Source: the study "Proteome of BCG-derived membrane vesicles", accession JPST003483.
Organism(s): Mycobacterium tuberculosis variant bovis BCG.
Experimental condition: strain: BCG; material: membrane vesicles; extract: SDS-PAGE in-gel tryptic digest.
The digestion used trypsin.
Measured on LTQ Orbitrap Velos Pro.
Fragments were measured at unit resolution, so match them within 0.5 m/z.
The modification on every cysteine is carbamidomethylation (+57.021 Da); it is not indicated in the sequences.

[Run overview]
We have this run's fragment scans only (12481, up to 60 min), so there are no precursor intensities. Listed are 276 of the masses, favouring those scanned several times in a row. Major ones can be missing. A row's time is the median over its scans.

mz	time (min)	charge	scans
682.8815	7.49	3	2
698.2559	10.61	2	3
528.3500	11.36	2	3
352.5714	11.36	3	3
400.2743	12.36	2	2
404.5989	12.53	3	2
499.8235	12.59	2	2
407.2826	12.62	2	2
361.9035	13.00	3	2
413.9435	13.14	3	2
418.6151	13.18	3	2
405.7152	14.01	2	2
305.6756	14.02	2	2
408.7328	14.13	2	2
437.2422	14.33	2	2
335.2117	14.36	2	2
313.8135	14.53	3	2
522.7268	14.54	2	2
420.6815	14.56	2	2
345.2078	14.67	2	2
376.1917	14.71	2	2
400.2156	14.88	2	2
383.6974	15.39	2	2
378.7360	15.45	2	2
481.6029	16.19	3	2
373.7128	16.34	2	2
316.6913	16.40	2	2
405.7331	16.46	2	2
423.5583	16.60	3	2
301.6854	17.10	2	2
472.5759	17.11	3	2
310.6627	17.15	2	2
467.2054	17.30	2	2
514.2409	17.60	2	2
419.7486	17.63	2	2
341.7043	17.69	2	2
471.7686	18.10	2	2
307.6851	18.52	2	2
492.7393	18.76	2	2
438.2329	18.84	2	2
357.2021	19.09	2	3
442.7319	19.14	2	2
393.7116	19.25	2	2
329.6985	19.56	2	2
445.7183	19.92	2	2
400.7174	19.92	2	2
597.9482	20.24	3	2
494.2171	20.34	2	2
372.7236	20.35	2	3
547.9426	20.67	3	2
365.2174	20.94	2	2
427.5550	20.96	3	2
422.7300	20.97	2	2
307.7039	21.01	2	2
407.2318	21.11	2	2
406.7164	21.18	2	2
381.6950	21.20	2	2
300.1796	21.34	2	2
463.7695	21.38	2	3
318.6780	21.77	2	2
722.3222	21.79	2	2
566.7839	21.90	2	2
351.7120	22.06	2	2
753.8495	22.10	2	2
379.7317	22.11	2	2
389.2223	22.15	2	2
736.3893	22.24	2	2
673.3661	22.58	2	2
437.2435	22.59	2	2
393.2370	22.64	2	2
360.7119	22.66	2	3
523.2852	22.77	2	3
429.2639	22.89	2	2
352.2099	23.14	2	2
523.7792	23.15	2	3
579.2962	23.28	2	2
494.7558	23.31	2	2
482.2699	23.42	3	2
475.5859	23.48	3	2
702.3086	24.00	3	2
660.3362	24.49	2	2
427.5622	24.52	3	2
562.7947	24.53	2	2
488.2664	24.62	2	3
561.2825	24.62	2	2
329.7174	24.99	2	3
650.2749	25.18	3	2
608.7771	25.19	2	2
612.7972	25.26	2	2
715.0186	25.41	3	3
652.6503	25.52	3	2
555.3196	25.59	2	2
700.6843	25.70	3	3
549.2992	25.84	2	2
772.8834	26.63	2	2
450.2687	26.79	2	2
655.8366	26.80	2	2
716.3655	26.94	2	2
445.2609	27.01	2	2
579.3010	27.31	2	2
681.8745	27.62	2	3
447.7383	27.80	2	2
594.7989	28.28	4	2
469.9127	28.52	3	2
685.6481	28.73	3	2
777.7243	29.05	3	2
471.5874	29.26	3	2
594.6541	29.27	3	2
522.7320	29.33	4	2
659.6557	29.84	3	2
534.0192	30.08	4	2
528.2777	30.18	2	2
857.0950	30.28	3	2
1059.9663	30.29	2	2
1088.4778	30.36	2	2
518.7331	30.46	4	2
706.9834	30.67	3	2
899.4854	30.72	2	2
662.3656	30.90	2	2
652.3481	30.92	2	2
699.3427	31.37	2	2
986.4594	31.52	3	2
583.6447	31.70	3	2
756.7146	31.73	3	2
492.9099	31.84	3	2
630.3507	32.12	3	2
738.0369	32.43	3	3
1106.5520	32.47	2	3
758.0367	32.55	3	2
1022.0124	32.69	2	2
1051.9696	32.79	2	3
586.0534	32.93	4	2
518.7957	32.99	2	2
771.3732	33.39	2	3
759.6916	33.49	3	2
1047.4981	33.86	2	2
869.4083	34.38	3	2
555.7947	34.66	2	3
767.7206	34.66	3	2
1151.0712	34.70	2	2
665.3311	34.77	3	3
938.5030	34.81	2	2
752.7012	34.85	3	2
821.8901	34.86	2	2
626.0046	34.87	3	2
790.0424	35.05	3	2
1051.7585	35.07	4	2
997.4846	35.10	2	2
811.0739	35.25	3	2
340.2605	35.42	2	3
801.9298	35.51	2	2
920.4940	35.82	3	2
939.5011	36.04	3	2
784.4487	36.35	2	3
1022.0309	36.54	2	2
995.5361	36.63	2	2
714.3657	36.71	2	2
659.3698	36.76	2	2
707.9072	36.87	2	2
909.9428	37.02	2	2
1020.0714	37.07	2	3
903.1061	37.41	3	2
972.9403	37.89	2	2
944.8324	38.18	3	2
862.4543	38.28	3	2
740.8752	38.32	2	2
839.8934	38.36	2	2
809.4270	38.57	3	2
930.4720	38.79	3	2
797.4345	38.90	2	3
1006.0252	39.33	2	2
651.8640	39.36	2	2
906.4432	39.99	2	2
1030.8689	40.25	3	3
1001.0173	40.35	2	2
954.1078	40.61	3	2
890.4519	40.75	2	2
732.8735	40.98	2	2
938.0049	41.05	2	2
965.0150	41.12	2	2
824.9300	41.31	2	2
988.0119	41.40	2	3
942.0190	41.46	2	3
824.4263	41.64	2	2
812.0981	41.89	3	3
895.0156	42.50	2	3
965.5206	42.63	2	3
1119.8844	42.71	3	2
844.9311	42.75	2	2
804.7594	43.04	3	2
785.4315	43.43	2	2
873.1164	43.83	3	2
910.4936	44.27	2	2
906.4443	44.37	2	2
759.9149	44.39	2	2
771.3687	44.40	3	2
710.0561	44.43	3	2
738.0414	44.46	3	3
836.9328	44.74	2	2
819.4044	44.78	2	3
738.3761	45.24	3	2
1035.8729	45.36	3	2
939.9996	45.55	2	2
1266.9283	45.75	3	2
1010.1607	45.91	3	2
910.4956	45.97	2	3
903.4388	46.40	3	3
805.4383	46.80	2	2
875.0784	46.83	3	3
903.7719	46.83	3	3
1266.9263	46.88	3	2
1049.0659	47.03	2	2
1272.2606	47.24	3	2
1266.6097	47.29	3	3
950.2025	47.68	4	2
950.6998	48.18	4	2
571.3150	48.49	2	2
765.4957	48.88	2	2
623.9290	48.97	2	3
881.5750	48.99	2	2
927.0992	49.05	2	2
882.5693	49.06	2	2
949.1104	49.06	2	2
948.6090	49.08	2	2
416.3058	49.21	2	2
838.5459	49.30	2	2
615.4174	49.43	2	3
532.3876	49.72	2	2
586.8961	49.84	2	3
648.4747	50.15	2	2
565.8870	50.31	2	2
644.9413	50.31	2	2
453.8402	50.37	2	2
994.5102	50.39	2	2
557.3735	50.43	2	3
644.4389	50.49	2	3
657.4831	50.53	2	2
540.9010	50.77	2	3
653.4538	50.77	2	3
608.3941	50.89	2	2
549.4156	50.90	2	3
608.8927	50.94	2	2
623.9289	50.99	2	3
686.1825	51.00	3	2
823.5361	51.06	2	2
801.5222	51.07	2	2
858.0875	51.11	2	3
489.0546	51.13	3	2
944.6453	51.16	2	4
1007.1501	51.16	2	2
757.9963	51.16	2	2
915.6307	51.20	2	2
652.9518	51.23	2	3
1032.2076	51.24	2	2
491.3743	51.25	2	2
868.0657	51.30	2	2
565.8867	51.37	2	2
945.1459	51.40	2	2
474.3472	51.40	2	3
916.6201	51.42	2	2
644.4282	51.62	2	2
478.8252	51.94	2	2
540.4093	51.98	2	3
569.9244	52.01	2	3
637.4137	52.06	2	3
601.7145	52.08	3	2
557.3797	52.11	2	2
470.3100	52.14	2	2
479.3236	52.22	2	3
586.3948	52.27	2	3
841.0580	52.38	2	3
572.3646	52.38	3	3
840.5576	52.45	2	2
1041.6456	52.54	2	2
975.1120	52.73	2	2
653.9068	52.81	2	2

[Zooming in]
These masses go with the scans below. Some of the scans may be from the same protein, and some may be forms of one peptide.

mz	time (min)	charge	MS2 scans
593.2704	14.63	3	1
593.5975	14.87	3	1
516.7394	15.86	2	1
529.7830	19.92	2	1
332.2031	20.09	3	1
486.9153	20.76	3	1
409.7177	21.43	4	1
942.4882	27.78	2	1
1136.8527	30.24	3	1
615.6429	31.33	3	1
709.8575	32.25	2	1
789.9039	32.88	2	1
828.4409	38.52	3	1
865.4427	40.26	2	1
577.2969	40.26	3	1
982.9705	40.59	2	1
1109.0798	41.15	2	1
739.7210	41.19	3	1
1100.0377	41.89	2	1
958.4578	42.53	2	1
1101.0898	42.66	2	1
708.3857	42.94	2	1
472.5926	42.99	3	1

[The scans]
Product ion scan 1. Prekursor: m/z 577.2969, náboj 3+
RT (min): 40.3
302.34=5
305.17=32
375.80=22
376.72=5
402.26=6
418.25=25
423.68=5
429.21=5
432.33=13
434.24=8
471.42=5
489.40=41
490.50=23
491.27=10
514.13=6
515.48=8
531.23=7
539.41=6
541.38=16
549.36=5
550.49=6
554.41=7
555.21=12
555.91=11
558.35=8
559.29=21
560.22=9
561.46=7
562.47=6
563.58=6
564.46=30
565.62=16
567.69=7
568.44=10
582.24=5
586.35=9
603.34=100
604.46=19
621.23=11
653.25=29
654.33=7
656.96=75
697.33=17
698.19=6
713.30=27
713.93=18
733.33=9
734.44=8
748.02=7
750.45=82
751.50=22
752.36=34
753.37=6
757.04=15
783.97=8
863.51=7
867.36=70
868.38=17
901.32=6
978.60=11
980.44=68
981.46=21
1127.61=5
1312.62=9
Candidates: {"YPTGYAVDLFNALSAK": "firm"}
Interpreted peaks:
| m/z | ion |
|---|---|
| 305.17 | y(3) |
| 418.25 | y(4) |
| 489.40 | y(5) |
| 603.34 | y(6) |
| 302.34 | y(6)²⁺ |
| 750.45 | y(7) |
| 375.80 | y(7)²⁺ |
| 863.51 | y(8) |
| 432.33 | y(8)²⁺ |
| 978.60 | y(9) |
| 539.41 | y(10)²⁺ |
| 582.24 | b(5) |
| 653.25 | b(6) |
| 752.36 | b(7) |
| 867.36 | b(8) |
| 434.24 | b(8)²⁺ |
| 980.44 | b(9) |
| 1127.61 | b(10) |
| 564.46 | b(10)²⁺ |
| 621.23 | b(11)²⁺ |
| 1312.62 | b(12) |
| 656.96 | b(12)²⁺ |
| 713.30 | b(13)²⁺ |
| 757.04 | b(14)²⁺ |
| 586.35 | y(6)-NH3 |
| 733.33 | y(7)-NH3 |
| 555.21 | b(10)-H2O²⁺ |
| 748.02 | b(14)-H2O²⁺ |
| 604.46 | y(6) iso1 |
| 654.33 | b(6) iso1 |
| 751.50 | y(7) iso1 |
| 753.37 | b(7) iso1 |
| 868.38 | b(8) iso1 |
| 981.46 | b(9) iso1 |

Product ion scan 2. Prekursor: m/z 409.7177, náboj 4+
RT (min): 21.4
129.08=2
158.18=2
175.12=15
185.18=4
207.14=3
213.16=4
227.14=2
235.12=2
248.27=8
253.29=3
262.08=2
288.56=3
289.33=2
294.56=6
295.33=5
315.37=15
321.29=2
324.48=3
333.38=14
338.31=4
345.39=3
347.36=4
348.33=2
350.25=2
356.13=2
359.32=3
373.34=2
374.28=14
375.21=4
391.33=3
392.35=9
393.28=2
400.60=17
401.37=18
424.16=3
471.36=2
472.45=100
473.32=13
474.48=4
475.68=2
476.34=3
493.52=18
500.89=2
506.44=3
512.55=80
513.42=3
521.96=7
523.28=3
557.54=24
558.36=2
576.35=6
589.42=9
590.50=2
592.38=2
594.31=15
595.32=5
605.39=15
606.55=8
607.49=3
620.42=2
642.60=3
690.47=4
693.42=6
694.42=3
Candidates: {"TGGHAVAVPEEDKGLR": "firm"}
Interpreted peaks:
| m/z | ion |
|---|---|
| 175.12 | y(1) |
| 472.45 | y(8)²⁺ |
| 315.37 | y(8)³⁺ |
| 557.54 | y(10)²⁺ |
| 493.52 | y(14)³⁺ |
| 512.55 | y(15)³⁺ |
| 424.16 | b(5) |
| 523.28 | b(6) |
| 594.31 | b(7) |
| 693.42 | b(8) |
| 595.32 | b(7) iso1 |
| 694.42 | b(8) iso1 |

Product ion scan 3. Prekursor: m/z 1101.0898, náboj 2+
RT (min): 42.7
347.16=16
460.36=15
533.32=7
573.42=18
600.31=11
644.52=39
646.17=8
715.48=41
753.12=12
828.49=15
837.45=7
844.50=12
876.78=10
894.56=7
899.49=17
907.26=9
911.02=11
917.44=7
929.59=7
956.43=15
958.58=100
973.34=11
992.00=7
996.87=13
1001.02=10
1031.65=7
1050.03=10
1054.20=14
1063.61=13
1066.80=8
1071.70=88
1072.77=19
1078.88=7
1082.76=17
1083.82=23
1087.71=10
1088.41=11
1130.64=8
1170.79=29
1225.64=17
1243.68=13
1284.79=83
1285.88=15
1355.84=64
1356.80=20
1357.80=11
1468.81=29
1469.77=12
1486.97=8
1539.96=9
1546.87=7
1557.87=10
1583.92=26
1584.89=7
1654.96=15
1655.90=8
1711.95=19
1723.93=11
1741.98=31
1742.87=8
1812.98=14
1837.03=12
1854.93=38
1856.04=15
Candidates: {"TVGMTGADLANVINEAALLTAR": "firm"}
Interpreted peaks:
| m/z | ion |
|---|---|
| 347.16 | y(3) |
| 460.36 | y(4) |
| 573.42 | y(5) |
| 644.52 | y(6) |
| 715.48 | y(7) |
| 844.50 | y(8) |
| 958.58 | y(9) |
| 1071.70 | y(10) |
| 1170.79 | y(11) |
| 1284.79 | y(12) |
| 1355.84 | y(13) |
| 1583.92 | y(15) |
| 1654.96 | y(16) |
| 1711.95 | y(17) |
| 1812.98 | y(18) |
| 907.26 | y(18)²⁺ |
| 1001.02 | y(20)²⁺ |
| 917.44 | b(10) |
| 1031.65 | b(11) |
| 1130.64 | b(12) |
| 1243.68 | b(13) |
| 1557.87 | b(16) |
| 1741.98 | b(18) |
| 1854.93 | b(19) |
| 992.00 | y(20)-H2O²⁺ |
| 600.31 | b(7)-H2O |
| 899.49 | b(10)-H2O |
| 1225.64 | b(13)-H2O |
| 1723.93 | b(18)-H2O |
| 1837.03 | b(19)-H2O |
| 1468.81 | y(14) or b(15)-H2O |
| 1072.77 | y(10) iso1 |
| 1285.88 | y(12) iso1 |
| 1356.80 | y(13) iso1 |
| 1584.89 | y(15) iso1 |
| 1655.90 | y(16) iso1 |
| 1742.87 | b(18) iso1 |
| 1856.04 | b(19) iso1 |

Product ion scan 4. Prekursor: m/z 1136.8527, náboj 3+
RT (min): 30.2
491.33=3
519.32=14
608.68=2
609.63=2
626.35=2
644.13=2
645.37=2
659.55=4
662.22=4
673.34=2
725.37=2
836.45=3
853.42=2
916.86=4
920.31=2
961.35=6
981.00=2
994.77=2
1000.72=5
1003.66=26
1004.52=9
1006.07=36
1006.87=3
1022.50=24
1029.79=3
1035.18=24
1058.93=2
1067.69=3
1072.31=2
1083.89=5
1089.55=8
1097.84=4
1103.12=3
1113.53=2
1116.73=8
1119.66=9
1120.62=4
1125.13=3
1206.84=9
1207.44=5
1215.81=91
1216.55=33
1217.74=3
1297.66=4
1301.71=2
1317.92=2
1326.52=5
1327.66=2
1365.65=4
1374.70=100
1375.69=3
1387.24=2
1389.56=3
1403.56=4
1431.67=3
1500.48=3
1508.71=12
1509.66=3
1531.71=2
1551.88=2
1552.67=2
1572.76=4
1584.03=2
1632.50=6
Candidates: {"(+42.01)-TYSPGNPGYPQAQPAGSYGGVTPSFAHADEGASK": "good"}
Interpreted peaks:
| m/z | ion |
|---|---|
| 1119.66 | y(11) |
| 1216.55 | y(12) |
| 1003.66 | y(21)²⁺ |
| 1067.69 | y(22)²⁺ |
| 1103.12 | y(23)²⁺ |
| 1215.81 | y(25)²⁺ |
| 1006.07 | y(31)³⁺ |
| 1551.88 | y(32)²⁺ |
| 1035.18 | y(32)³⁺ |
| 1089.55 | y(33)³⁺ |
| 662.22 | b(6) |
| 1403.56 | b(13) |
| 1206.84 | y(25)-H2O²⁺ |
| 961.35 | b(9)-H2O |
| 1120.62 | y(11) iso1 |
| 1217.74 | y(12) iso1 |

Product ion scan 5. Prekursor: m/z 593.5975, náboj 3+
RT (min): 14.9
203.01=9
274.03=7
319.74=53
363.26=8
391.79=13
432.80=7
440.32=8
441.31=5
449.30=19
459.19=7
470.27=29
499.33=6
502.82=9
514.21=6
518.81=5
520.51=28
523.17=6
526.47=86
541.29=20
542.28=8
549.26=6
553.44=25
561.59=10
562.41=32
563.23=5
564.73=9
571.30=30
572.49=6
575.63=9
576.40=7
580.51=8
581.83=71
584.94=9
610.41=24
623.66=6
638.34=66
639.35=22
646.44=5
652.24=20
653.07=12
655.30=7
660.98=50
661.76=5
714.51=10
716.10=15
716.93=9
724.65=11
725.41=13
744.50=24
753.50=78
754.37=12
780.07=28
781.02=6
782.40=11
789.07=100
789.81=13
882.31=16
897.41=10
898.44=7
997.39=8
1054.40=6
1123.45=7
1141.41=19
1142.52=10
Candidates: {"SDAGQTGHGAN(+0.98)GSPAGTHR": "firm"}
Interpreted peaks:
| m/z | ion |
|---|---|
| 470.27 | y(4) |
| 541.29 | y(5) |
| 638.34 | y(6) |
| 319.74 | y(6)²⁺ |
| 725.41 | y(7) |
| 363.26 | y(7)²⁺ |
| 782.40 | y(8) |
| 391.79 | y(8)²⁺ |
| 897.41 | y(9) |
| 449.30 | y(9)²⁺ |
| 581.83 | y(12)²⁺ |
| 610.41 | y(13)²⁺ |
| 660.98 | y(14)²⁺ |
| 753.50 | y(16)²⁺ |
| 502.82 | y(16)³⁺ |
| 789.07 | y(17)²⁺ |
| 526.47 | y(17)³⁺ |
| 564.73 | y(18)³⁺ |
| 203.01 | b(2) |
| 274.03 | b(3) |
| 459.19 | b(5) |
| 882.31 | b(10) |
| 997.39 | b(11) |
| 499.33 | b(11)²⁺ |
| 1054.40 | b(12) |
| 1141.41 | b(13) |
| 571.30 | b(13)²⁺ |
| 655.30 | b(15)²⁺ |
| 440.32 | y(9)-H2O²⁺ |
| 744.50 | y(16)-H2O²⁺ |
| 780.07 | y(17)-H2O²⁺ |
| 432.80 | b(10)-H2O²⁺ |
| 518.81 | b(12)-H2O²⁺ |
| 1123.45 | b(13)-H2O |
| 562.41 | b(13)-H2O²⁺ |
| 646.44 | b(15)-H2O²⁺ |
| 639.35 | y(6) iso1 |
| 898.44 | y(9) iso1 |
| 1142.52 | b(13) iso1 |

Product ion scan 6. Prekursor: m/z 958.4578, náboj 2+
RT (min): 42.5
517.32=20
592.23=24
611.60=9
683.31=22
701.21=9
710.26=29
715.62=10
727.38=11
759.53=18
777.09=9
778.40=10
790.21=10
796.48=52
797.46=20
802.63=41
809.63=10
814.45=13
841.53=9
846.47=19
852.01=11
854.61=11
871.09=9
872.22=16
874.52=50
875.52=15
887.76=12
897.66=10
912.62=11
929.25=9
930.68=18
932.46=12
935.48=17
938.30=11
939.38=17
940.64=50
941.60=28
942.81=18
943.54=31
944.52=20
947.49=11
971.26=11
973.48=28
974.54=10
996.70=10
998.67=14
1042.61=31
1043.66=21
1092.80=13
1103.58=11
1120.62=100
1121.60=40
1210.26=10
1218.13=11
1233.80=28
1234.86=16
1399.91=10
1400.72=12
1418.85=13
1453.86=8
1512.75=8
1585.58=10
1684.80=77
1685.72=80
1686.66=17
Candidates: {"(-17.03)-QNSPCIIFVDEIDAVGR": "good"}
Interpreted peaks:
| m/z | ion |
|---|---|
| 517.32 | y(5) |
| 759.53 | y(7) |
| 874.52 | y(8) |
| 973.48 | y(9) |
| 1120.62 | y(10) |
| 1233.80 | y(11) |
| 802.63 | y(14)²⁺ |
| 683.31 | b(6) |
| 796.48 | b(7) |
| 943.54 | b(8) |
| 1042.61 | b(9) |
| 1684.80 | b(15) |
| 1103.58 | y(10)-NH3 |
| 778.40 | b(7)-H2O |
| 797.46 | b(7) iso1 |
| 875.52 | y(8) iso1 |
| 944.52 | b(8) iso1 |
| 974.54 | y(9) iso1 |
| 1043.66 | b(9) iso1 |
| 1121.60 | y(10) iso1 |
| 1234.86 | y(11) iso1 |
| 1685.72 | b(15) iso1 |

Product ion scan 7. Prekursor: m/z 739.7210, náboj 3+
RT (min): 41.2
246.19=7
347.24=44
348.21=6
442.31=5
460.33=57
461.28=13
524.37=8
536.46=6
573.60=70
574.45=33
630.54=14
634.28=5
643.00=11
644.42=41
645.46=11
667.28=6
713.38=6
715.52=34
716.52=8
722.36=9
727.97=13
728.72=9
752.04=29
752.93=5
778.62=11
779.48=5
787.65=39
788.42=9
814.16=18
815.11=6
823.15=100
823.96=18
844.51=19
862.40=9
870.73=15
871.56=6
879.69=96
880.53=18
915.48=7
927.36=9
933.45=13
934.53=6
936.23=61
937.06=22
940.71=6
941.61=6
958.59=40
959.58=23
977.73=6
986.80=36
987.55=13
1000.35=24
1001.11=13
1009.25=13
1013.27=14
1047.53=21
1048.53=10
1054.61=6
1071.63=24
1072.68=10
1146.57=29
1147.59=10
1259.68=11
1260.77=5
Relative to scan 3, this peptide measures about 15.98 Da heavier. Recurring here: scan 3's y(3), y(4), y(6), y(7), y(8), y(9) and y(10). Shifted by that mass, divided by the ion's charge: scan 3's b(10) to 933.45, b(11) to 1047.53, b(12) to 1146.57, b(13) to 1259.68, y(20)²⁺ to 1009.25.
Candidates: {"TVGM(+15.99)TGADLANVINEAALLTAR": "firm"}
Interpreted peaks:
| m/z | ion |
|---|---|
| 246.19 | y(2) |
| 347.24 | y(3) |
| 460.33 | y(4) |
| 644.42 | y(6) |
| 715.52 | y(7) |
| 844.51 | y(8) |
| 958.59 | y(9) |
| 1071.63 | y(10) |
| 536.46 | y(10)²⁺ |
| 643.00 | y(12)²⁺ |
| 1009.25 | y(20)²⁺ |
| 634.28 | b(7) |
| 862.40 | b(9) |
| 933.45 | b(10) |
| 1047.53 | b(11) |
| 524.37 | b(11)²⁺ |
| 1146.57 | b(12) |
| 1259.68 | b(13) |
| 630.54 | b(13)²⁺ |
| 752.04 | b(15)²⁺ |
| 787.65 | b(16)²⁺ |
| 823.15 | b(17)²⁺ |
| 879.69 | b(18)²⁺ |
| 936.23 | b(19)²⁺ |
| 986.80 | b(20)²⁺ |
| 442.31 | y(4)-H2O |
| 941.61 | y(9)-NH3 |
| 1054.61 | y(10)-NH3 |
| 915.48 | b(10)-H2O |
| 778.62 | b(16)-H2O²⁺ |
| 814.16 | b(17)-H2O²⁺ |
| 870.73 | b(18)-H2O²⁺ |
| 977.73 | b(20)-H2O²⁺ |
| 1013.27 | b(21)-H2O²⁺ |
| 573.60 | y(5) or b(12)²⁺ |
| 461.28 | y(4) iso1 |
| 645.46 | y(6) iso1 |
| 716.52 | y(7) iso1 |
| 934.53 | b(10) iso1 |
| 959.58 | y(9) iso1 |
| 1048.53 | b(11) iso1 |
| 1072.68 | y(10) iso1 |
| 1147.59 | b(12) iso1 |
| 1260.77 | b(13) iso1 |

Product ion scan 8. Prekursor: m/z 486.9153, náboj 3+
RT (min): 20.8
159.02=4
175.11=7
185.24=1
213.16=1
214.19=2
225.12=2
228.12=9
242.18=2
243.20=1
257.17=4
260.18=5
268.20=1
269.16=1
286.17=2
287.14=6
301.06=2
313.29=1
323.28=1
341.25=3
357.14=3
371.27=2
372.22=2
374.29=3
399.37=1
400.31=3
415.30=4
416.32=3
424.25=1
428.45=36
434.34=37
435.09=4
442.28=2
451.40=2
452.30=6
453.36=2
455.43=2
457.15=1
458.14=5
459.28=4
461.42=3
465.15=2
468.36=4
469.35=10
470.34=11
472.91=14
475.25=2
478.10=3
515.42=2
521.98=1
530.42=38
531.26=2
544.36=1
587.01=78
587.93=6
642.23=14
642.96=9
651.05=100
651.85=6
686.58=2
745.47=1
Candidates: {"SAQIDDREQQLR": "firm"}
Interpreted peaks:
| m/z | ion |
|---|---|
| 175.11 | y(1) |
| 415.30 | y(6)²⁺ |
| 472.91 | y(7)²⁺ |
| 530.42 | y(8)²⁺ |
| 587.01 | y(9)²⁺ |
| 651.05 | y(10)²⁺ |
| 434.34 | y(10)³⁺ |
| 686.58 | y(11)²⁺ |
| 159.02 | b(2) |
| 287.14 | b(3) |
| 400.31 | b(4) |
| 515.42 | b(5) |
| 642.96 | b(11)²⁺ |

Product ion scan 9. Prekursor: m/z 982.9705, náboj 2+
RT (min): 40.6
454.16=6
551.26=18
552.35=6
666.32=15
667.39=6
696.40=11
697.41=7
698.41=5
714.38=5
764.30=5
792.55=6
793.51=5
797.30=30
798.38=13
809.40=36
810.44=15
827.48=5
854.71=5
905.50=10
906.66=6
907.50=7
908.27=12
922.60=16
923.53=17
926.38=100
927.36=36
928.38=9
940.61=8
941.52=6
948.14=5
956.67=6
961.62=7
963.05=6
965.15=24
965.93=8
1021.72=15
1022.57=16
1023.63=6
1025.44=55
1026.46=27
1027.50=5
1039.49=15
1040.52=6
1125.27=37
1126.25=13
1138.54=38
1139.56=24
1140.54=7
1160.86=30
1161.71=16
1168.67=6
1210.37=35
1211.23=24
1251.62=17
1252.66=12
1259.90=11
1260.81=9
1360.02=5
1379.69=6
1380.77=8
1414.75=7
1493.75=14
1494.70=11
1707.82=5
Candidates: {"EQTLNQLLVEMDGFGDR": "firm"}
Interpreted peaks:
| m/z | ion |
|---|---|
| 551.26 | y(5) |
| 666.32 | y(6) |
| 797.30 | y(7) |
| 926.38 | y(8) |
| 1025.44 | y(9) |
| 1138.54 | y(10) |
| 1251.62 | y(11) |
| 1379.69 | y(12) |
| 1493.75 | y(13) |
| 1707.82 | y(15) |
| 854.71 | y(15)²⁺ |
| 714.38 | b(6) |
| 827.48 | b(7) |
| 940.61 | b(8) |
| 1039.49 | b(9) |
| 1168.67 | b(10) |
| 1414.75 | b(12) |
| 908.27 | y(8)-H2O |
| 454.16 | b(4)-H2O |
| 696.40 | b(6)-H2O |
| 809.40 | b(7)-H2O |
| 922.60 | b(8)-H2O |
| 923.53 | b(8)-NH3 |
| 1021.72 | b(9)-H2O |
| 1022.57 | b(9)-NH3 |
| 552.35 | y(5) iso1 |
| 667.39 | y(6) iso1 |
| 798.38 | y(7) iso1 |
| 927.36 | y(8) iso1 |
| 941.52 | b(8) iso1 |
| 1023.63 | b(9)-NH3 iso1 |
| 1026.46 | y(9) iso1 |
| 1040.52 | b(9) iso1 |
| 1139.56 | y(10) iso1 |
| 1252.66 | y(11) iso1 |
| 1494.70 | y(13) iso1 |

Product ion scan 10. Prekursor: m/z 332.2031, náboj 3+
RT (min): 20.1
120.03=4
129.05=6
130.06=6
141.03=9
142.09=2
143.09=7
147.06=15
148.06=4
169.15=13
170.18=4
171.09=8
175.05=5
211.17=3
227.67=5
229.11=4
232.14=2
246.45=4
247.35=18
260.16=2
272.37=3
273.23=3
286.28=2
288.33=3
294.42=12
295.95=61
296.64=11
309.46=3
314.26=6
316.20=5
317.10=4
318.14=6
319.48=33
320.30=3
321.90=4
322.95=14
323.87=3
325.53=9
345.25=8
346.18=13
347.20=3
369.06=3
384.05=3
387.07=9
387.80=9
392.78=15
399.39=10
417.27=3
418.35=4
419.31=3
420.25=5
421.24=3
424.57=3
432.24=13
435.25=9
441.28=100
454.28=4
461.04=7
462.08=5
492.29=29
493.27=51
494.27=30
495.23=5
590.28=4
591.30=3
Candidates: {"IPSDKPPIK": "good"}
Interpreted peaks:
| m/z | ion |
|---|---|
| 147.06 | y(1) |
| 260.16 | y(2) |
| 454.28 | y(4) |
| 392.78 | y(7)²⁺ |
| 441.28 | y(8)²⁺ |
| 211.17 | b(2) |
| 319.48 | b(6)²⁺ |
| 432.24 | y(8)-H2O²⁺ |

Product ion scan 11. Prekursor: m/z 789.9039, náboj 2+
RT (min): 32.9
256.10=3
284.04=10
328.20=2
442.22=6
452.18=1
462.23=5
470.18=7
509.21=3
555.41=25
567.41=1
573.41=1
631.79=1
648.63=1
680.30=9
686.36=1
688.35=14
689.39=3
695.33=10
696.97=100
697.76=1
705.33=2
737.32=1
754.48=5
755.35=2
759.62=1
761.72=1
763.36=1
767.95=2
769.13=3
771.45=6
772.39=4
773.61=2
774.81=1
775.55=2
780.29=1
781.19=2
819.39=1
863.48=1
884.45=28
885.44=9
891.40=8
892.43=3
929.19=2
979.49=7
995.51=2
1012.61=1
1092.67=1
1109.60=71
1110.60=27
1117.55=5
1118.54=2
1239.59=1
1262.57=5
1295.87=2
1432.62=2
Candidates: {"GEPWPQPVPEPAFK": "firm"}
Interpreted peaks:
| m/z | ion |
|---|---|
| 462.23 | y(4) |
| 688.35 | y(6) |
| 884.45 | y(8) |
| 1109.60 | y(10) |
| 555.41 | y(10)²⁺ |
| 696.97 | y(12)²⁺ |
| 284.04 | b(3) |
| 470.18 | b(4) |
| 695.33 | b(6) |
| 891.40 | b(8) |
| 1117.55 | b(10) |
| 1432.62 | b(13) |
| 256.10 | a(3) |
| 442.22 | a(4) |
| 689.39 | y(6) iso1 |
| 885.44 | y(8) iso1 |
| 892.43 | b(8) iso1 |
| 1110.60 | y(10) iso1 |
| 1118.54 | b(10) iso1 |

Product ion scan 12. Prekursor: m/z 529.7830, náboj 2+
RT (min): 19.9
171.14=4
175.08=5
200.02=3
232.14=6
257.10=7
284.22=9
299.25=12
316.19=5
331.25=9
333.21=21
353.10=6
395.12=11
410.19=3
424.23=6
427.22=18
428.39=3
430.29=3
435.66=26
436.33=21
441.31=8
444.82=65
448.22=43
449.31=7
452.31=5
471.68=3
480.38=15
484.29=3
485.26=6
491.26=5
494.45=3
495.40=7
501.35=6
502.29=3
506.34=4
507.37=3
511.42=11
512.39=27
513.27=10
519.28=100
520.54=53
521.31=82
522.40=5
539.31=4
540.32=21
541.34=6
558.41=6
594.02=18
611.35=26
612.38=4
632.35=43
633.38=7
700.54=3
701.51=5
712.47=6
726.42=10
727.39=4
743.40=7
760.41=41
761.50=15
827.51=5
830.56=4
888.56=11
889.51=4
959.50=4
Candidates: {"VAQQLADTGR": "firm"}
Interpreted peaks:
| m/z | ion |
|---|---|
| 175.08 | y(1) |
| 232.14 | y(2) |
| 333.21 | y(3) |
| 448.22 | y(4) |
| 519.28 | y(5) |
| 632.35 | y(6) |
| 760.41 | y(7) |
| 888.56 | y(8) |
| 444.82 | y(8)²⁺ |
| 959.50 | y(9) |
| 480.38 | y(9)²⁺ |
| 171.14 | b(2) |
| 299.25 | b(3) |
| 427.22 | b(4) |
| 540.32 | b(5) |
| 611.35 | b(6) |
| 726.42 | b(7) |
| 827.51 | b(8) |
| 316.19 | y(3)-NH3 |
| 430.29 | y(4)-H2O |
| 501.35 | y(5)-H2O |
| 743.40 | y(7)-NH3 |
| 410.19 | b(4)-NH3 |
| 520.54 | p-H2O²⁺ |
| 428.39 | b(4) iso1 |
| 449.31 | y(4) iso1 |
| 541.34 | b(5) iso1 |
| 612.38 | b(6) iso1 |
| 633.38 | y(6) iso1 |
| 727.39 | b(7) iso1 |
| 761.50 | y(7) iso1 |
| 889.51 | y(8) iso1 |

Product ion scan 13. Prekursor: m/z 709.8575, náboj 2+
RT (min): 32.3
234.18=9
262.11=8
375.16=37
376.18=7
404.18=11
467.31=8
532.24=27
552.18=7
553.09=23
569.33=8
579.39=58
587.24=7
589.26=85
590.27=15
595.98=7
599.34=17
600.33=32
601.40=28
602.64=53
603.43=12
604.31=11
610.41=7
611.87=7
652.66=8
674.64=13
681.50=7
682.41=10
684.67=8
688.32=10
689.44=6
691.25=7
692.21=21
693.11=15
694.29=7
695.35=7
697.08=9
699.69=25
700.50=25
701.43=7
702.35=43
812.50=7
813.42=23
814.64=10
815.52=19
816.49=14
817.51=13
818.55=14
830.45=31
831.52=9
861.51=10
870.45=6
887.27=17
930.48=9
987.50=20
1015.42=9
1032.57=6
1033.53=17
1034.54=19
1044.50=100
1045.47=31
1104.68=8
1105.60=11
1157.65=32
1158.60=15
Candidates: {"NFIGGDIIGGANDR": "firm"}
Interpreted peaks:
| m/z | ion |
|---|---|
| 404.18 | y(3) |
| 532.24 | y(5) |
| 589.26 | y(6) |
| 702.35 | y(7) |
| 815.52 | y(8) |
| 930.48 | y(9) |
| 987.50 | y(10) |
| 1044.50 | y(11) |
| 1157.65 | y(12) |
| 579.39 | y(12)²⁺ |
| 262.11 | b(2) |
| 375.16 | b(3) |
| 604.31 | b(6) |
| 830.45 | b(8) |
| 1015.42 | b(11) |
| 587.24 | b(6)-NH3 |
| 812.50 | b(8)-H2O |
| 813.42 | b(8)-NH3 |
| 870.45 | b(9)-NH3 |
| 234.18 | a(2) |
| 376.18 | b(3) iso1 |
| 590.27 | y(6) iso1 |
| 831.52 | b(8) iso1 |
| 1045.47 | y(11) iso1 |
| 1158.60 | y(12) iso1 |

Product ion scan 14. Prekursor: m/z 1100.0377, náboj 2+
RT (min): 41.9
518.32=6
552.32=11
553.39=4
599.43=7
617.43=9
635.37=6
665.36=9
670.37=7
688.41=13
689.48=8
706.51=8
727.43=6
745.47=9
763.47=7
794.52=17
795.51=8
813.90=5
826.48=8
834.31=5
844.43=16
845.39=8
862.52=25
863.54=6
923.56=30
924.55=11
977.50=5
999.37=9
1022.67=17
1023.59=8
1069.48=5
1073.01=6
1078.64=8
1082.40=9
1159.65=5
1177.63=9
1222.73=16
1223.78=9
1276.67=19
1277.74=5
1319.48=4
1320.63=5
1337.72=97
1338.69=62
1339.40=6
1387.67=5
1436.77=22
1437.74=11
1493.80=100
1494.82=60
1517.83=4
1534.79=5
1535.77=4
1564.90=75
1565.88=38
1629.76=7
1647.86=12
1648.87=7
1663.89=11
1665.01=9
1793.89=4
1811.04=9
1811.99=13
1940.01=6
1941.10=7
Candidates: {"TTFADVAGVDEAVEELYEIK": "firm"}
Interpreted peaks:
| m/z | ion |
|---|---|
| 552.32 | y(4) |
| 665.36 | y(5) |
| 794.52 | y(6) |
| 923.56 | y(7) |
| 1022.67 | y(8) |
| 1222.73 | y(10) |
| 1337.72 | y(11) |
| 1436.77 | y(12) |
| 1493.80 | y(13) |
| 1564.90 | y(14) |
| 1663.89 | y(15) |
| 999.37 | y(18)²⁺ |
| 635.37 | b(6) |
| 706.51 | b(7) |
| 763.47 | b(8) |
| 862.52 | b(9) |
| 977.50 | b(10) |
| 1177.63 | b(12) |
| 1276.67 | b(13) |
| 1534.79 | b(15) |
| 1647.86 | b(16) |
| 1811.04 | b(17) |
| 1940.01 | b(18) |
| 1320.63 | y(11)-NH3 |
| 518.32 | b(5)-H2O |
| 617.43 | b(6)-H2O |
| 688.41 | b(7)-H2O |
| 745.47 | b(8)-H2O |
| 844.43 | b(9)-H2O |
| 1159.65 | b(12)-H2O |
| 1387.67 | b(14)-H2O |
| 1629.76 | b(16)-H2O |
| 1793.89 | b(17)-NH3 |
| 1078.64 | a(11) |
| 553.39 | y(4) iso1 |
| 795.51 | y(6) iso1 |
| 845.39 | b(9)-H2O iso1 |
| 863.54 | b(9) iso1 |
| 924.55 | y(7) iso1 |
| 1023.59 | y(8) iso1 |
| 1223.78 | y(10) iso1 |
| 1277.74 | b(13) iso1 |
| 1338.69 | y(11) iso1 |
| 1437.74 | y(12) iso1 |
| 1494.82 | y(13) iso1 |
| 1535.77 | b(15) iso1 |
| 1565.88 | y(14) iso1 |
| 1648.87 | b(16) iso1 |
| 1665.01 | y(15) iso1 |
| 1811.99 | b(17) iso1 |
| 1941.10 | b(18) iso1 |

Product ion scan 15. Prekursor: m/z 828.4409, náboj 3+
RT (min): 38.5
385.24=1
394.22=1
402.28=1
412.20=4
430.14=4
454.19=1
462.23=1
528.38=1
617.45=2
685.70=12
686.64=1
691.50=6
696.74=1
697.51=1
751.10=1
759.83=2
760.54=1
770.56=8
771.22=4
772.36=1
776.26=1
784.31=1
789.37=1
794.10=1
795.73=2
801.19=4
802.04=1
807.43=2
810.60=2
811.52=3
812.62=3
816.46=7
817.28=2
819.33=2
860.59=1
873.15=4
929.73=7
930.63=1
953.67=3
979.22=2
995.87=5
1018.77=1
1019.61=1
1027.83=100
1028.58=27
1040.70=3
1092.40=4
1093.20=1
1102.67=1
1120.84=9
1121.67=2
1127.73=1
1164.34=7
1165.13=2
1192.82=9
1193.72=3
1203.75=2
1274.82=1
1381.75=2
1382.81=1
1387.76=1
Candidates: {"VGSGEPVLLLHPFLM(+15.99)SQTVWEK": "firm"}
Interpreted peaks:
| m/z | ion |
|---|---|
| 1381.75 | y(11) |
| 691.50 | y(11)²⁺ |
| 759.83 | y(12)²⁺ |
| 816.46 | y(13)²⁺ |
| 873.15 | y(14)²⁺ |
| 929.73 | y(15)²⁺ |
| 979.22 | y(16)²⁺ |
| 1027.83 | y(17)²⁺ |
| 685.70 | y(17)³⁺ |
| 1092.40 | y(18)²⁺ |
| 1120.84 | y(19)²⁺ |
| 1164.34 | y(20)²⁺ |
| 1192.82 | y(21)²⁺ |
| 430.14 | b(5) |
| 807.43 | y(13)-H2O²⁺ |
| 770.56 | y(20)-H2O³⁺ |
| 412.20 | b(5)-H2O |
| 1382.81 | y(11) iso1 |

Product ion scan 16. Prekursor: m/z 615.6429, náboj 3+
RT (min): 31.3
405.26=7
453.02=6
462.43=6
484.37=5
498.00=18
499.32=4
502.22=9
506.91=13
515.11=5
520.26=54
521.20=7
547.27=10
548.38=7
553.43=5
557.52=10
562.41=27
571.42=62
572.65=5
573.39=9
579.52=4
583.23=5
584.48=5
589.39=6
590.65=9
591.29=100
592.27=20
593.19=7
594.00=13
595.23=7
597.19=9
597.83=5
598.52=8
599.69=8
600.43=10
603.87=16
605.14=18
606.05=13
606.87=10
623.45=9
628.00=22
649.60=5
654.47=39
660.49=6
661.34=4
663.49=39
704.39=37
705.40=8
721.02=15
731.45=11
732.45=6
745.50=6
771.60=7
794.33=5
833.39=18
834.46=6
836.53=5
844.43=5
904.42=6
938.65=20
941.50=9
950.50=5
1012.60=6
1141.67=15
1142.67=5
Candidates: {"AGTVHLGGTFAEIADTER": "firm"}
Interpreted peaks:
| m/z | ion |
|---|---|
| 405.26 | y(3) |
| 520.26 | y(4) |
| 591.29 | y(5) |
| 704.39 | y(6) |
| 833.39 | y(7) |
| 904.42 | y(8) |
| 605.14 | y(11)²⁺ |
| 941.50 | b(10) |
| 1012.60 | b(11) |
| 506.91 | b(11)²⁺ |
| 1141.67 | b(12) |
| 571.42 | b(12)²⁺ |
| 628.00 | b(13)²⁺ |
| 663.49 | b(14)²⁺ |
| 721.02 | b(15)²⁺ |
| 771.60 | b(16)²⁺ |
| 502.22 | y(4)-H2O |
| 498.00 | b(11)-H2O²⁺ |
| 562.41 | b(12)-H2O²⁺ |
| 654.47 | b(14)-H2O²⁺ |
| 521.20 | y(4) iso1 |
| 592.27 | y(5) iso1 |
| 705.40 | y(6) iso1 |
| 834.46 | y(7) iso1 |
| 1142.67 | b(12) iso1 |

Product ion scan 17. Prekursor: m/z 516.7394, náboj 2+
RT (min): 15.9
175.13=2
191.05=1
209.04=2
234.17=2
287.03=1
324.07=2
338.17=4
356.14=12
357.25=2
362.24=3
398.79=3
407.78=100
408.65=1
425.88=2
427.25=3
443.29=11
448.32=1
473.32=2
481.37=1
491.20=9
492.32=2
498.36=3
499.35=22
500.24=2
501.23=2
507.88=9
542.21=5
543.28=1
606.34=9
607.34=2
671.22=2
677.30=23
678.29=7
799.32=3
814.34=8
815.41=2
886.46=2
Candidates: {"FAHADEGASK": "firm"}
Interpreted peaks:
| m/z | ion |
|---|---|
| 234.17 | y(2) |
| 362.24 | y(4) |
| 491.20 | y(5) |
| 606.34 | y(6) |
| 677.30 | y(7) |
| 814.34 | y(8) |
| 407.78 | y(8)²⁺ |
| 443.29 | y(9)²⁺ |
| 356.14 | b(3) |
| 427.25 | b(4) |
| 542.21 | b(5) |
| 671.22 | b(6) |
| 799.32 | b(8) |
| 886.46 | b(9) |
| 398.79 | y(8)-H2O²⁺ |
| 338.17 | b(3)-H2O |
| 507.88 | p-H2O²⁺ |
| 357.25 | b(3) iso1 |
| 492.32 | y(5) iso1 |
| 543.28 | b(5) iso1 |
| 607.34 | y(6) iso1 |
| 678.29 | y(7) iso1 |
| 815.41 | y(8) iso1 |

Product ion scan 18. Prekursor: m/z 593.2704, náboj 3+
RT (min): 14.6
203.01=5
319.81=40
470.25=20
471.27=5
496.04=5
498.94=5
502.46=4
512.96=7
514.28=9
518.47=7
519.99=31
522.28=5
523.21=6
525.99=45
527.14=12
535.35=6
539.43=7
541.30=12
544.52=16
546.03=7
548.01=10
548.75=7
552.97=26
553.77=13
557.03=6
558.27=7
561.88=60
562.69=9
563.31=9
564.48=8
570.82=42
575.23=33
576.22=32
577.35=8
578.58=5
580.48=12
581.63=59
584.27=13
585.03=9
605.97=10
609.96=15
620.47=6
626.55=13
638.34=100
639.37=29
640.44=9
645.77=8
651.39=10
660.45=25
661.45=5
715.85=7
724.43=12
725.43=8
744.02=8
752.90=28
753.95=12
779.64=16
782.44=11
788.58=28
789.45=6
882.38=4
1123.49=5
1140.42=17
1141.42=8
Against scan 5, the neutral mass is about 0.98 Da lighter. Recurring here: scan 5's y(6), y(6)²⁺, y(8), y(12)²⁺, y(13)²⁺, y(16)³⁺, y(17)²⁺ and y(17)³⁺.
Candidates: {"SDAGQTGHGANGSPAGTHR": "firm"}
Interpreted peaks:
| m/z | ion |
|---|---|
| 470.25 | y(4) |
| 541.30 | y(5) |
| 638.34 | y(6) |
| 319.81 | y(6)²⁺ |
| 782.44 | y(8) |
| 512.96 | y(11)²⁺ |
| 581.63 | y(12)²⁺ |
| 609.96 | y(13)²⁺ |
| 660.45 | y(14)²⁺ |
| 724.43 | y(15)²⁺ |
| 752.90 | y(16)²⁺ |
| 502.46 | y(16)³⁺ |
| 788.58 | y(17)²⁺ |
| 525.99 | y(17)³⁺ |
| 203.01 | b(2) |
| 882.38 | b(10) |
| 498.94 | b(11)²⁺ |
| 1140.42 | b(13) |
| 570.82 | b(13)²⁺ |
| 523.21 | y(5)-H2O |
| 620.47 | y(6)-H2O |
| 651.39 | y(14)-H2O²⁺ |
| 744.02 | y(16)-H2O²⁺ |
| 1123.49 | b(13)-NH3 |
| 561.88 | b(13)-H2O²⁺ |
| 645.77 | b(15)-H2O²⁺ |
| 471.27 | y(4) iso1 |
| 639.37 | y(6) iso1 |
| 1141.42 | b(13) iso1 |

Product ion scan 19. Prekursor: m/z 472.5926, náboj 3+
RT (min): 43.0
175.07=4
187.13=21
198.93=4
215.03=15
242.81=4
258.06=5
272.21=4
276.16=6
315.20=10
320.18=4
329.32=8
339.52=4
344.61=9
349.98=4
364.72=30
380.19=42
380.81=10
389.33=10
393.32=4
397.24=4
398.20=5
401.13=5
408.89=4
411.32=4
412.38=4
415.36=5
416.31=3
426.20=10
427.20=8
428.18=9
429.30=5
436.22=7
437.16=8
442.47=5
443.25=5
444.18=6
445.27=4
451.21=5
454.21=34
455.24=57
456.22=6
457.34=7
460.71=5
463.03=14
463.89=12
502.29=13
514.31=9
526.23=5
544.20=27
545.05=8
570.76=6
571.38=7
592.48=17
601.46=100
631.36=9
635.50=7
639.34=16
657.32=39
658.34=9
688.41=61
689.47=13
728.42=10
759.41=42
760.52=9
Candidates: {"DVLDTLAGELLEK": "firm"}
Interpreted peaks:
| m/z | ion |
|---|---|
| 276.16 | y(2) |
| 389.33 | y(3) |
| 502.29 | y(4) |
| 631.36 | y(5) |
| 688.41 | y(6) |
| 344.61 | y(6)²⁺ |
| 759.41 | y(7) |
| 380.19 | y(7)²⁺ |
| 601.46 | y(11)²⁺ |
| 215.03 | b(2) |
| 443.25 | b(4) |
| 544.20 | b(5) |
| 657.32 | b(6) |
| 728.42 | b(7) |
| 364.72 | b(7)²⁺ |
| 514.31 | b(10)²⁺ |
| 570.76 | b(11)²⁺ |
| 592.48 | y(11)-H2O²⁺ |
| 526.23 | b(5)-H2O |
| 639.34 | b(6)-H2O |
| 187.13 | a(2) |
| 658.34 | b(6) iso1 |
| 689.47 | y(6) iso1 |
| 760.52 | y(7) iso1 |

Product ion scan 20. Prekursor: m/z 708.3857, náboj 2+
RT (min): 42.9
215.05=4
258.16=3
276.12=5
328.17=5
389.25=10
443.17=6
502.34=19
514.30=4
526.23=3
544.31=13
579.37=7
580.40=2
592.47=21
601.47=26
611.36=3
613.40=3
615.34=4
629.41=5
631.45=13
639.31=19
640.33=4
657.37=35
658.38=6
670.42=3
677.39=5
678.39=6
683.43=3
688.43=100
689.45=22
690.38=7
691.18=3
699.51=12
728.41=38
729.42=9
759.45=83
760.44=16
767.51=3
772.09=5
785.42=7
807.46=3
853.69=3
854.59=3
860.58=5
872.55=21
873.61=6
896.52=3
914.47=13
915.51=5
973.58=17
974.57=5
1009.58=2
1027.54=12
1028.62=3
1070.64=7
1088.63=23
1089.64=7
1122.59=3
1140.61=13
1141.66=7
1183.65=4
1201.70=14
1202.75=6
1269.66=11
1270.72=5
The same neutral mass as scan 19, in a different charge state and at about the same time. The peaks in common include scan 19's b(7), y(2), y(3), y(4), y(5), y(6), y(7) and y(11)²⁺.
Candidates: {"DVLDTLAGELLEK": "firm"}
Interpreted peaks:
| m/z | ion |
|---|---|
| 276.12 | y(2) |
| 389.25 | y(3) |
| 502.34 | y(4) |
| 631.45 | y(5) |
| 688.43 | y(6) |
| 759.45 | y(7) |
| 872.55 | y(8) |
| 973.58 | y(9) |
| 1088.63 | y(10) |
| 1201.70 | y(11) |
| 601.47 | y(11)²⁺ |
| 215.05 | b(2) |
| 328.17 | b(3) |
| 443.17 | b(4) |
| 544.31 | b(5) |
| 657.37 | b(6) |
| 728.41 | b(7) |
| 785.42 | b(8) |
| 914.47 | b(9) |
| 1027.54 | b(10) |
| 1140.61 | b(11) |
| 1269.66 | b(12) |
| 258.16 | y(2)-H2O |
| 613.40 | y(5)-H2O |
| 670.42 | y(6)-H2O |
| 1070.64 | y(10)-H2O |
| 1183.65 | y(11)-H2O |
| 592.47 | y(11)-H2O²⁺ |
| 526.23 | b(5)-H2O |
| 639.31 | b(6)-H2O |
| 767.51 | b(8)-H2O |
| 896.52 | b(9)-H2O |
| 1009.58 | b(10)-H2O |
| 1122.59 | b(11)-H2O |
| 629.41 | a(6) |
| 699.51 | p-H2O²⁺ |
| 640.33 | b(6)-H2O iso1 |
| 658.38 | b(6) iso1 |
| 689.45 | y(6) iso1 |
| 729.42 | b(7) iso1 |
| 760.44 | y(7) iso1 |
| 873.61 | y(8) iso1 |
| 915.51 | b(9) iso1 |
| 974.57 | y(9) iso1 |
| 1028.62 | b(10) iso1 |
| 1089.64 | y(10) iso1 |
| 1141.66 | b(11) iso1 |
| 1202.75 | y(11) iso1 |
| 1270.72 | b(12) iso1 |

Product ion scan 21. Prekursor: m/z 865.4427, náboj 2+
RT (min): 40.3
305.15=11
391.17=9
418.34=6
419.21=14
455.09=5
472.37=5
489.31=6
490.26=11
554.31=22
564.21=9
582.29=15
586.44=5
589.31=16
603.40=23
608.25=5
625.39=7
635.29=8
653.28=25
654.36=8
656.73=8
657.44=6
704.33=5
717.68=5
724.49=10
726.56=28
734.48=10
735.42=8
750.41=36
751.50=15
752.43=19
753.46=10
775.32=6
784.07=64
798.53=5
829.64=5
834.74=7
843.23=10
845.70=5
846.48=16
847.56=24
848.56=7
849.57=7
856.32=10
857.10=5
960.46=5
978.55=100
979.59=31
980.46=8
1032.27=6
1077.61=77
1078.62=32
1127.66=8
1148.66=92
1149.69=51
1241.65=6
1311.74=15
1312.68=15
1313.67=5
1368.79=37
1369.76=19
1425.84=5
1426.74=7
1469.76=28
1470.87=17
Same neutral mass as scan 1, at another charge and at about the same time. Recurring here: scan 1's b(10), b(12), y(3), y(4), y(5), y(6), y(7) and y(9).
Candidates: {"YPTGYAVDLFNALSAK": "firm"}
Interpreted peaks:
| m/z | ion |
|---|---|
| 305.15 | y(3) |
| 418.34 | y(4) |
| 489.31 | y(5) |
| 603.40 | y(6) |
| 750.41 | y(7) |
| 978.55 | y(9) |
| 490.26 | y(9)²⁺ |
| 1077.61 | y(10) |
| 1148.66 | y(11) |
| 1311.74 | y(12) |
| 656.73 | y(12)²⁺ |
| 1368.79 | y(13) |
| 1469.76 | y(14) |
| 784.07 | y(15)²⁺ |
| 419.21 | b(4) |
| 582.29 | b(5) |
| 653.28 | b(6) |
| 752.43 | b(7) |
| 1127.66 | b(10) |
| 1241.65 | b(11) |
| 1312.68 | b(12) |
| 1425.84 | b(13) |
| 472.37 | y(5)-NH3 |
| 586.44 | y(6)-NH3 |
| 846.48 | y(8)-NH3 |
| 960.46 | y(9)-H2O |
| 726.56 | y(14)-H2O²⁺ |
| 564.21 | b(5)-H2O |
| 635.29 | b(6)-H2O |
| 734.48 | b(7)-H2O |
| 391.17 | a(4) |
| 554.31 | a(5) |
| 625.39 | a(6) |
| 724.49 | a(7) |
| 856.32 | p-H2O²⁺ |
| 654.36 | b(6) iso1 |
| 751.50 | y(7) iso1 |
| 753.46 | b(7) iso1 |
| 979.59 | y(9) iso1 |
| 1078.62 | y(10) iso1 |
| 1149.69 | y(11) iso1 |
| 1313.67 | b(12) iso1 |
| 1369.76 | y(13) iso1 |
| 1470.87 | y(14) iso1 |

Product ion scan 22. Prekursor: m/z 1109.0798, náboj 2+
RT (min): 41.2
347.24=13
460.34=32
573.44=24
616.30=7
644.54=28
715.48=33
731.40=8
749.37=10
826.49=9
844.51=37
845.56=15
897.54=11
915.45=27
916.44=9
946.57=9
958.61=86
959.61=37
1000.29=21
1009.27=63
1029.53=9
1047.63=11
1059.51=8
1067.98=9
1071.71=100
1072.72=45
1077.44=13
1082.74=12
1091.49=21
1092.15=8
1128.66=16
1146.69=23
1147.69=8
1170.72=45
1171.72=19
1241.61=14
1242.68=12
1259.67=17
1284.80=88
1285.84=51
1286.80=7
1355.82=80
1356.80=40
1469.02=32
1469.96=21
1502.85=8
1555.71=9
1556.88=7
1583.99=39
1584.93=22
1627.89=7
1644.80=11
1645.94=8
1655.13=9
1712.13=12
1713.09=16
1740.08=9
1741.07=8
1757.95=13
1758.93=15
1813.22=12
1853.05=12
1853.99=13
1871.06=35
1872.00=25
Same neutral mass as scan 7, in a different charge state and at about the same time. The peaks in common include that scan's y(3), y(4), y(6), y(7), y(8), y(9), y(10) and y(20)²⁺.
Candidates: {"TVGM(+15.99)TGADLANVINEAALLTAR": "firm"}
Interpreted peaks:
| m/z | ion |
|---|---|
| 347.24 | y(3) |
| 460.34 | y(4) |
| 573.44 | y(5) |
| 644.54 | y(6) |
| 715.48 | y(7) |
| 844.51 | y(8) |
| 958.61 | y(9) |
| 1071.71 | y(10) |
| 1170.72 | y(11) |
| 1284.80 | y(12) |
| 1355.82 | y(13) |
| 1469.02 | y(14) |
| 1583.99 | y(15) |
| 1655.13 | y(16) |
| 1712.13 | y(17) |
| 1813.22 | y(18) |
| 1009.27 | y(20)²⁺ |
| 749.37 | b(8) |
| 1047.63 | b(11) |
| 1146.69 | b(12) |
| 1259.67 | b(13) |
| 1502.85 | b(15) |
| 1644.80 | b(17) |
| 1757.95 | b(18) |
| 1871.06 | b(19) |
| 826.49 | y(8)-H2O |
| 1000.29 | y(20)-H2O²⁺ |
| 616.30 | b(7)-H2O |
| 731.40 | b(8)-H2O |
| 915.45 | b(10)-H2O |
| 1029.53 | b(11)-H2O |
| 1128.66 | b(12)-H2O |
| 1241.61 | b(13)-H2O |
| 1555.71 | b(16)-H2O |
| 1627.89 | b(17)-NH3 |
| 1853.05 | b(19)-H2O |
| 845.56 | y(8) iso1 |
| 916.44 | b(10)-H2O iso1 |
| 959.61 | y(9) iso1 |
| 1072.72 | y(10) iso1 |
| 1147.69 | b(12) iso1 |
| 1171.72 | y(11) iso1 |
| 1285.84 | y(12) iso1 |
| 1356.80 | y(13) iso1 |
| 1469.96 | y(14) iso1 |
| 1584.93 | y(15) iso1 |
| 1645.94 | b(17) iso1 |
| 1713.09 | y(17) iso1 |
| 1758.93 | b(18) iso1 |
| 1872.00 | b(19) iso1 |

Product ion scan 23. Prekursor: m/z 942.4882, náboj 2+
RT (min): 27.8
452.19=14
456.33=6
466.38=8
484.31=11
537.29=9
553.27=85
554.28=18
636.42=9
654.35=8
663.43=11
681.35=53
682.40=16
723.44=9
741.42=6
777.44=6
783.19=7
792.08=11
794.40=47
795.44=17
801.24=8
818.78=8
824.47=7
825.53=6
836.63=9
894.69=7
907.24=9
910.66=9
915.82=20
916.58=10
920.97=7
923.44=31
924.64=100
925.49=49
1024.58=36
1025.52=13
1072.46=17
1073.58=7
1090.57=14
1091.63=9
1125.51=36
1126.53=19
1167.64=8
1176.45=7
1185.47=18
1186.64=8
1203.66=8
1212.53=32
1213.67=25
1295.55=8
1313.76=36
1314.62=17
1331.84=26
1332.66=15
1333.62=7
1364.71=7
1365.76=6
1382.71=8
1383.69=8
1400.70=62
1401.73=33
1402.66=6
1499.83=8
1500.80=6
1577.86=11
Candidates: {"IVATVSTSTTELQTYNR": "firm"}
Interpreted peaks:
| m/z | ion |
|---|---|
| 452.19 | y(3) |
| 553.27 | y(4) |
| 681.35 | y(5) |
| 794.40 | y(6) |
| 923.44 | y(7) |
| 1024.58 | y(8) |
| 1125.51 | y(9) |
| 1212.53 | y(10) |
| 1313.76 | y(11) |
| 1400.70 | y(12) |
| 1499.83 | y(13) |
| 801.24 | y(14)²⁺ |
| 836.63 | y(15)²⁺ |
| 484.31 | b(5) |
| 1090.57 | b(11) |
| 1203.66 | b(12) |
| 1331.84 | b(13) |
| 777.44 | y(6)-NH3 |
| 1295.55 | y(11)-H2O |
| 1382.71 | y(12)-H2O |
| 792.08 | y(14)-H2O²⁺ |
| 466.38 | b(5)-H2O |
| 654.35 | b(7)-H2O |
| 741.42 | b(8)-H2O |
| 1072.46 | b(11)-H2O |
| 1577.86 | b(15)-H2O |
| 456.33 | a(5) |
| 554.28 | y(4) iso1 |
| 682.40 | y(5) iso1 |
| 795.44 | y(6) iso1 |
| 1025.52 | y(8) iso1 |
| 1091.63 | b(11) iso1 |
| 1126.53 | y(9) iso1 |
| 1213.67 | y(10) iso1 |
| 1314.62 | y(11) iso1 |
| 1332.66 | b(13) iso1 |
| 1401.73 | y(12) iso1 |
| 1500.80 | y(13) iso1 |

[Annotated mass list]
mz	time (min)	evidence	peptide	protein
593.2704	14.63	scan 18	SDAGQTGHGANGSPAGTHR	ftsH
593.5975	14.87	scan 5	SDAGQTGHGAN(+0.98)GSPAGTHR	ftsH
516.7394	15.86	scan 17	FAHADEGASK	Rv0954
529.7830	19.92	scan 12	VAQQLADTGR	Uncharacterized protein (O53387)
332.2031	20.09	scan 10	IPSDKPPIK	ftsH
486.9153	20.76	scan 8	SAQIDDREQQLR	ftsH
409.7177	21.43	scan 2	TGGHAVAVPEEDKGLR	ftsH
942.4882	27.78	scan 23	IVATVSTSTTELQTYNR	Dehydrogenase (A0A045J463)
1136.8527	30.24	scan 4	(+42.01)-TYSPGNPGYPQAQPAGSYGGVTPSFAHADEGASK	Rv0954
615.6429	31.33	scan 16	AGTVHLGGTFAEIADTER	Dehydrogenase (A0A045J463)
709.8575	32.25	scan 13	NFIGGDIIGGANDR	Dehydrogenase (A0A045J463)
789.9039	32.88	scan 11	GEPWPQPVPEPAFK	ftsH
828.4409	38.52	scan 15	VGSGEPVLLLHPFLM(+15.99)SQTVWEK	Uncharacterized protein (O53387)
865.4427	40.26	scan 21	YPTGYAVDLFNALSAK	ftsH
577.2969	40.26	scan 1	YPTGYAVDLFNALSAK	ftsH
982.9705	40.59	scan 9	EQTLNQLLVEMDGFGDR	ftsH
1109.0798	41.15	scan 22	TVGM(+15.99)TGADLANVINEAALLTAR	ftsH
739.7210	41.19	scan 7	TVGM(+15.99)TGADLANVINEAALLTAR	ftsH
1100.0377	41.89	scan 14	TTFADVAGVDEAVEELYEIK	ftsH
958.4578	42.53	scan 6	(-17.03)-QNSPCIIFVDEIDAVGR	ftsH
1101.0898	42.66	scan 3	TVGMTGADLANVINEAALLTAR	ftsH
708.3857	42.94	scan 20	DVLDTLAGELLEK	ftsH
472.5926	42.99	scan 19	DVLDTLAGELLEK	ftsH

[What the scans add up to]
- Scans 1, 2, 3, 5, 6, 7, 8, 9, 10, 11, 14, 18, 19, 20, 21 and 22: 11 peptides of ATP-dependent zinc metalloprotease FtsH (ftsH, P9WQN3). These scans cover residues 52-63, 83-98, 160-179, 253-269, 283-299, 364-385, 453-468, 578-590, 621-629, 639-652 and 667-685 of its 760 residues.
- Scans 4 and 17: 2 peptides of 34 kDa antigenic protein homolog (Rv0954, P9WIR9). These scans cover residues 2-35 of its 303 residues.
- Scans 12 and 15: 2 peptides of Uncharacterized protein (Rv3337, O53387). These scans cover residues 31-62 of its 128 residues.
- Scans 13, 16 and 23: 3 peptides of Dehydrogenase (A4S10_01515, A0A045J463). These scans cover residues 306-323 and 389-419 of its 473 residues.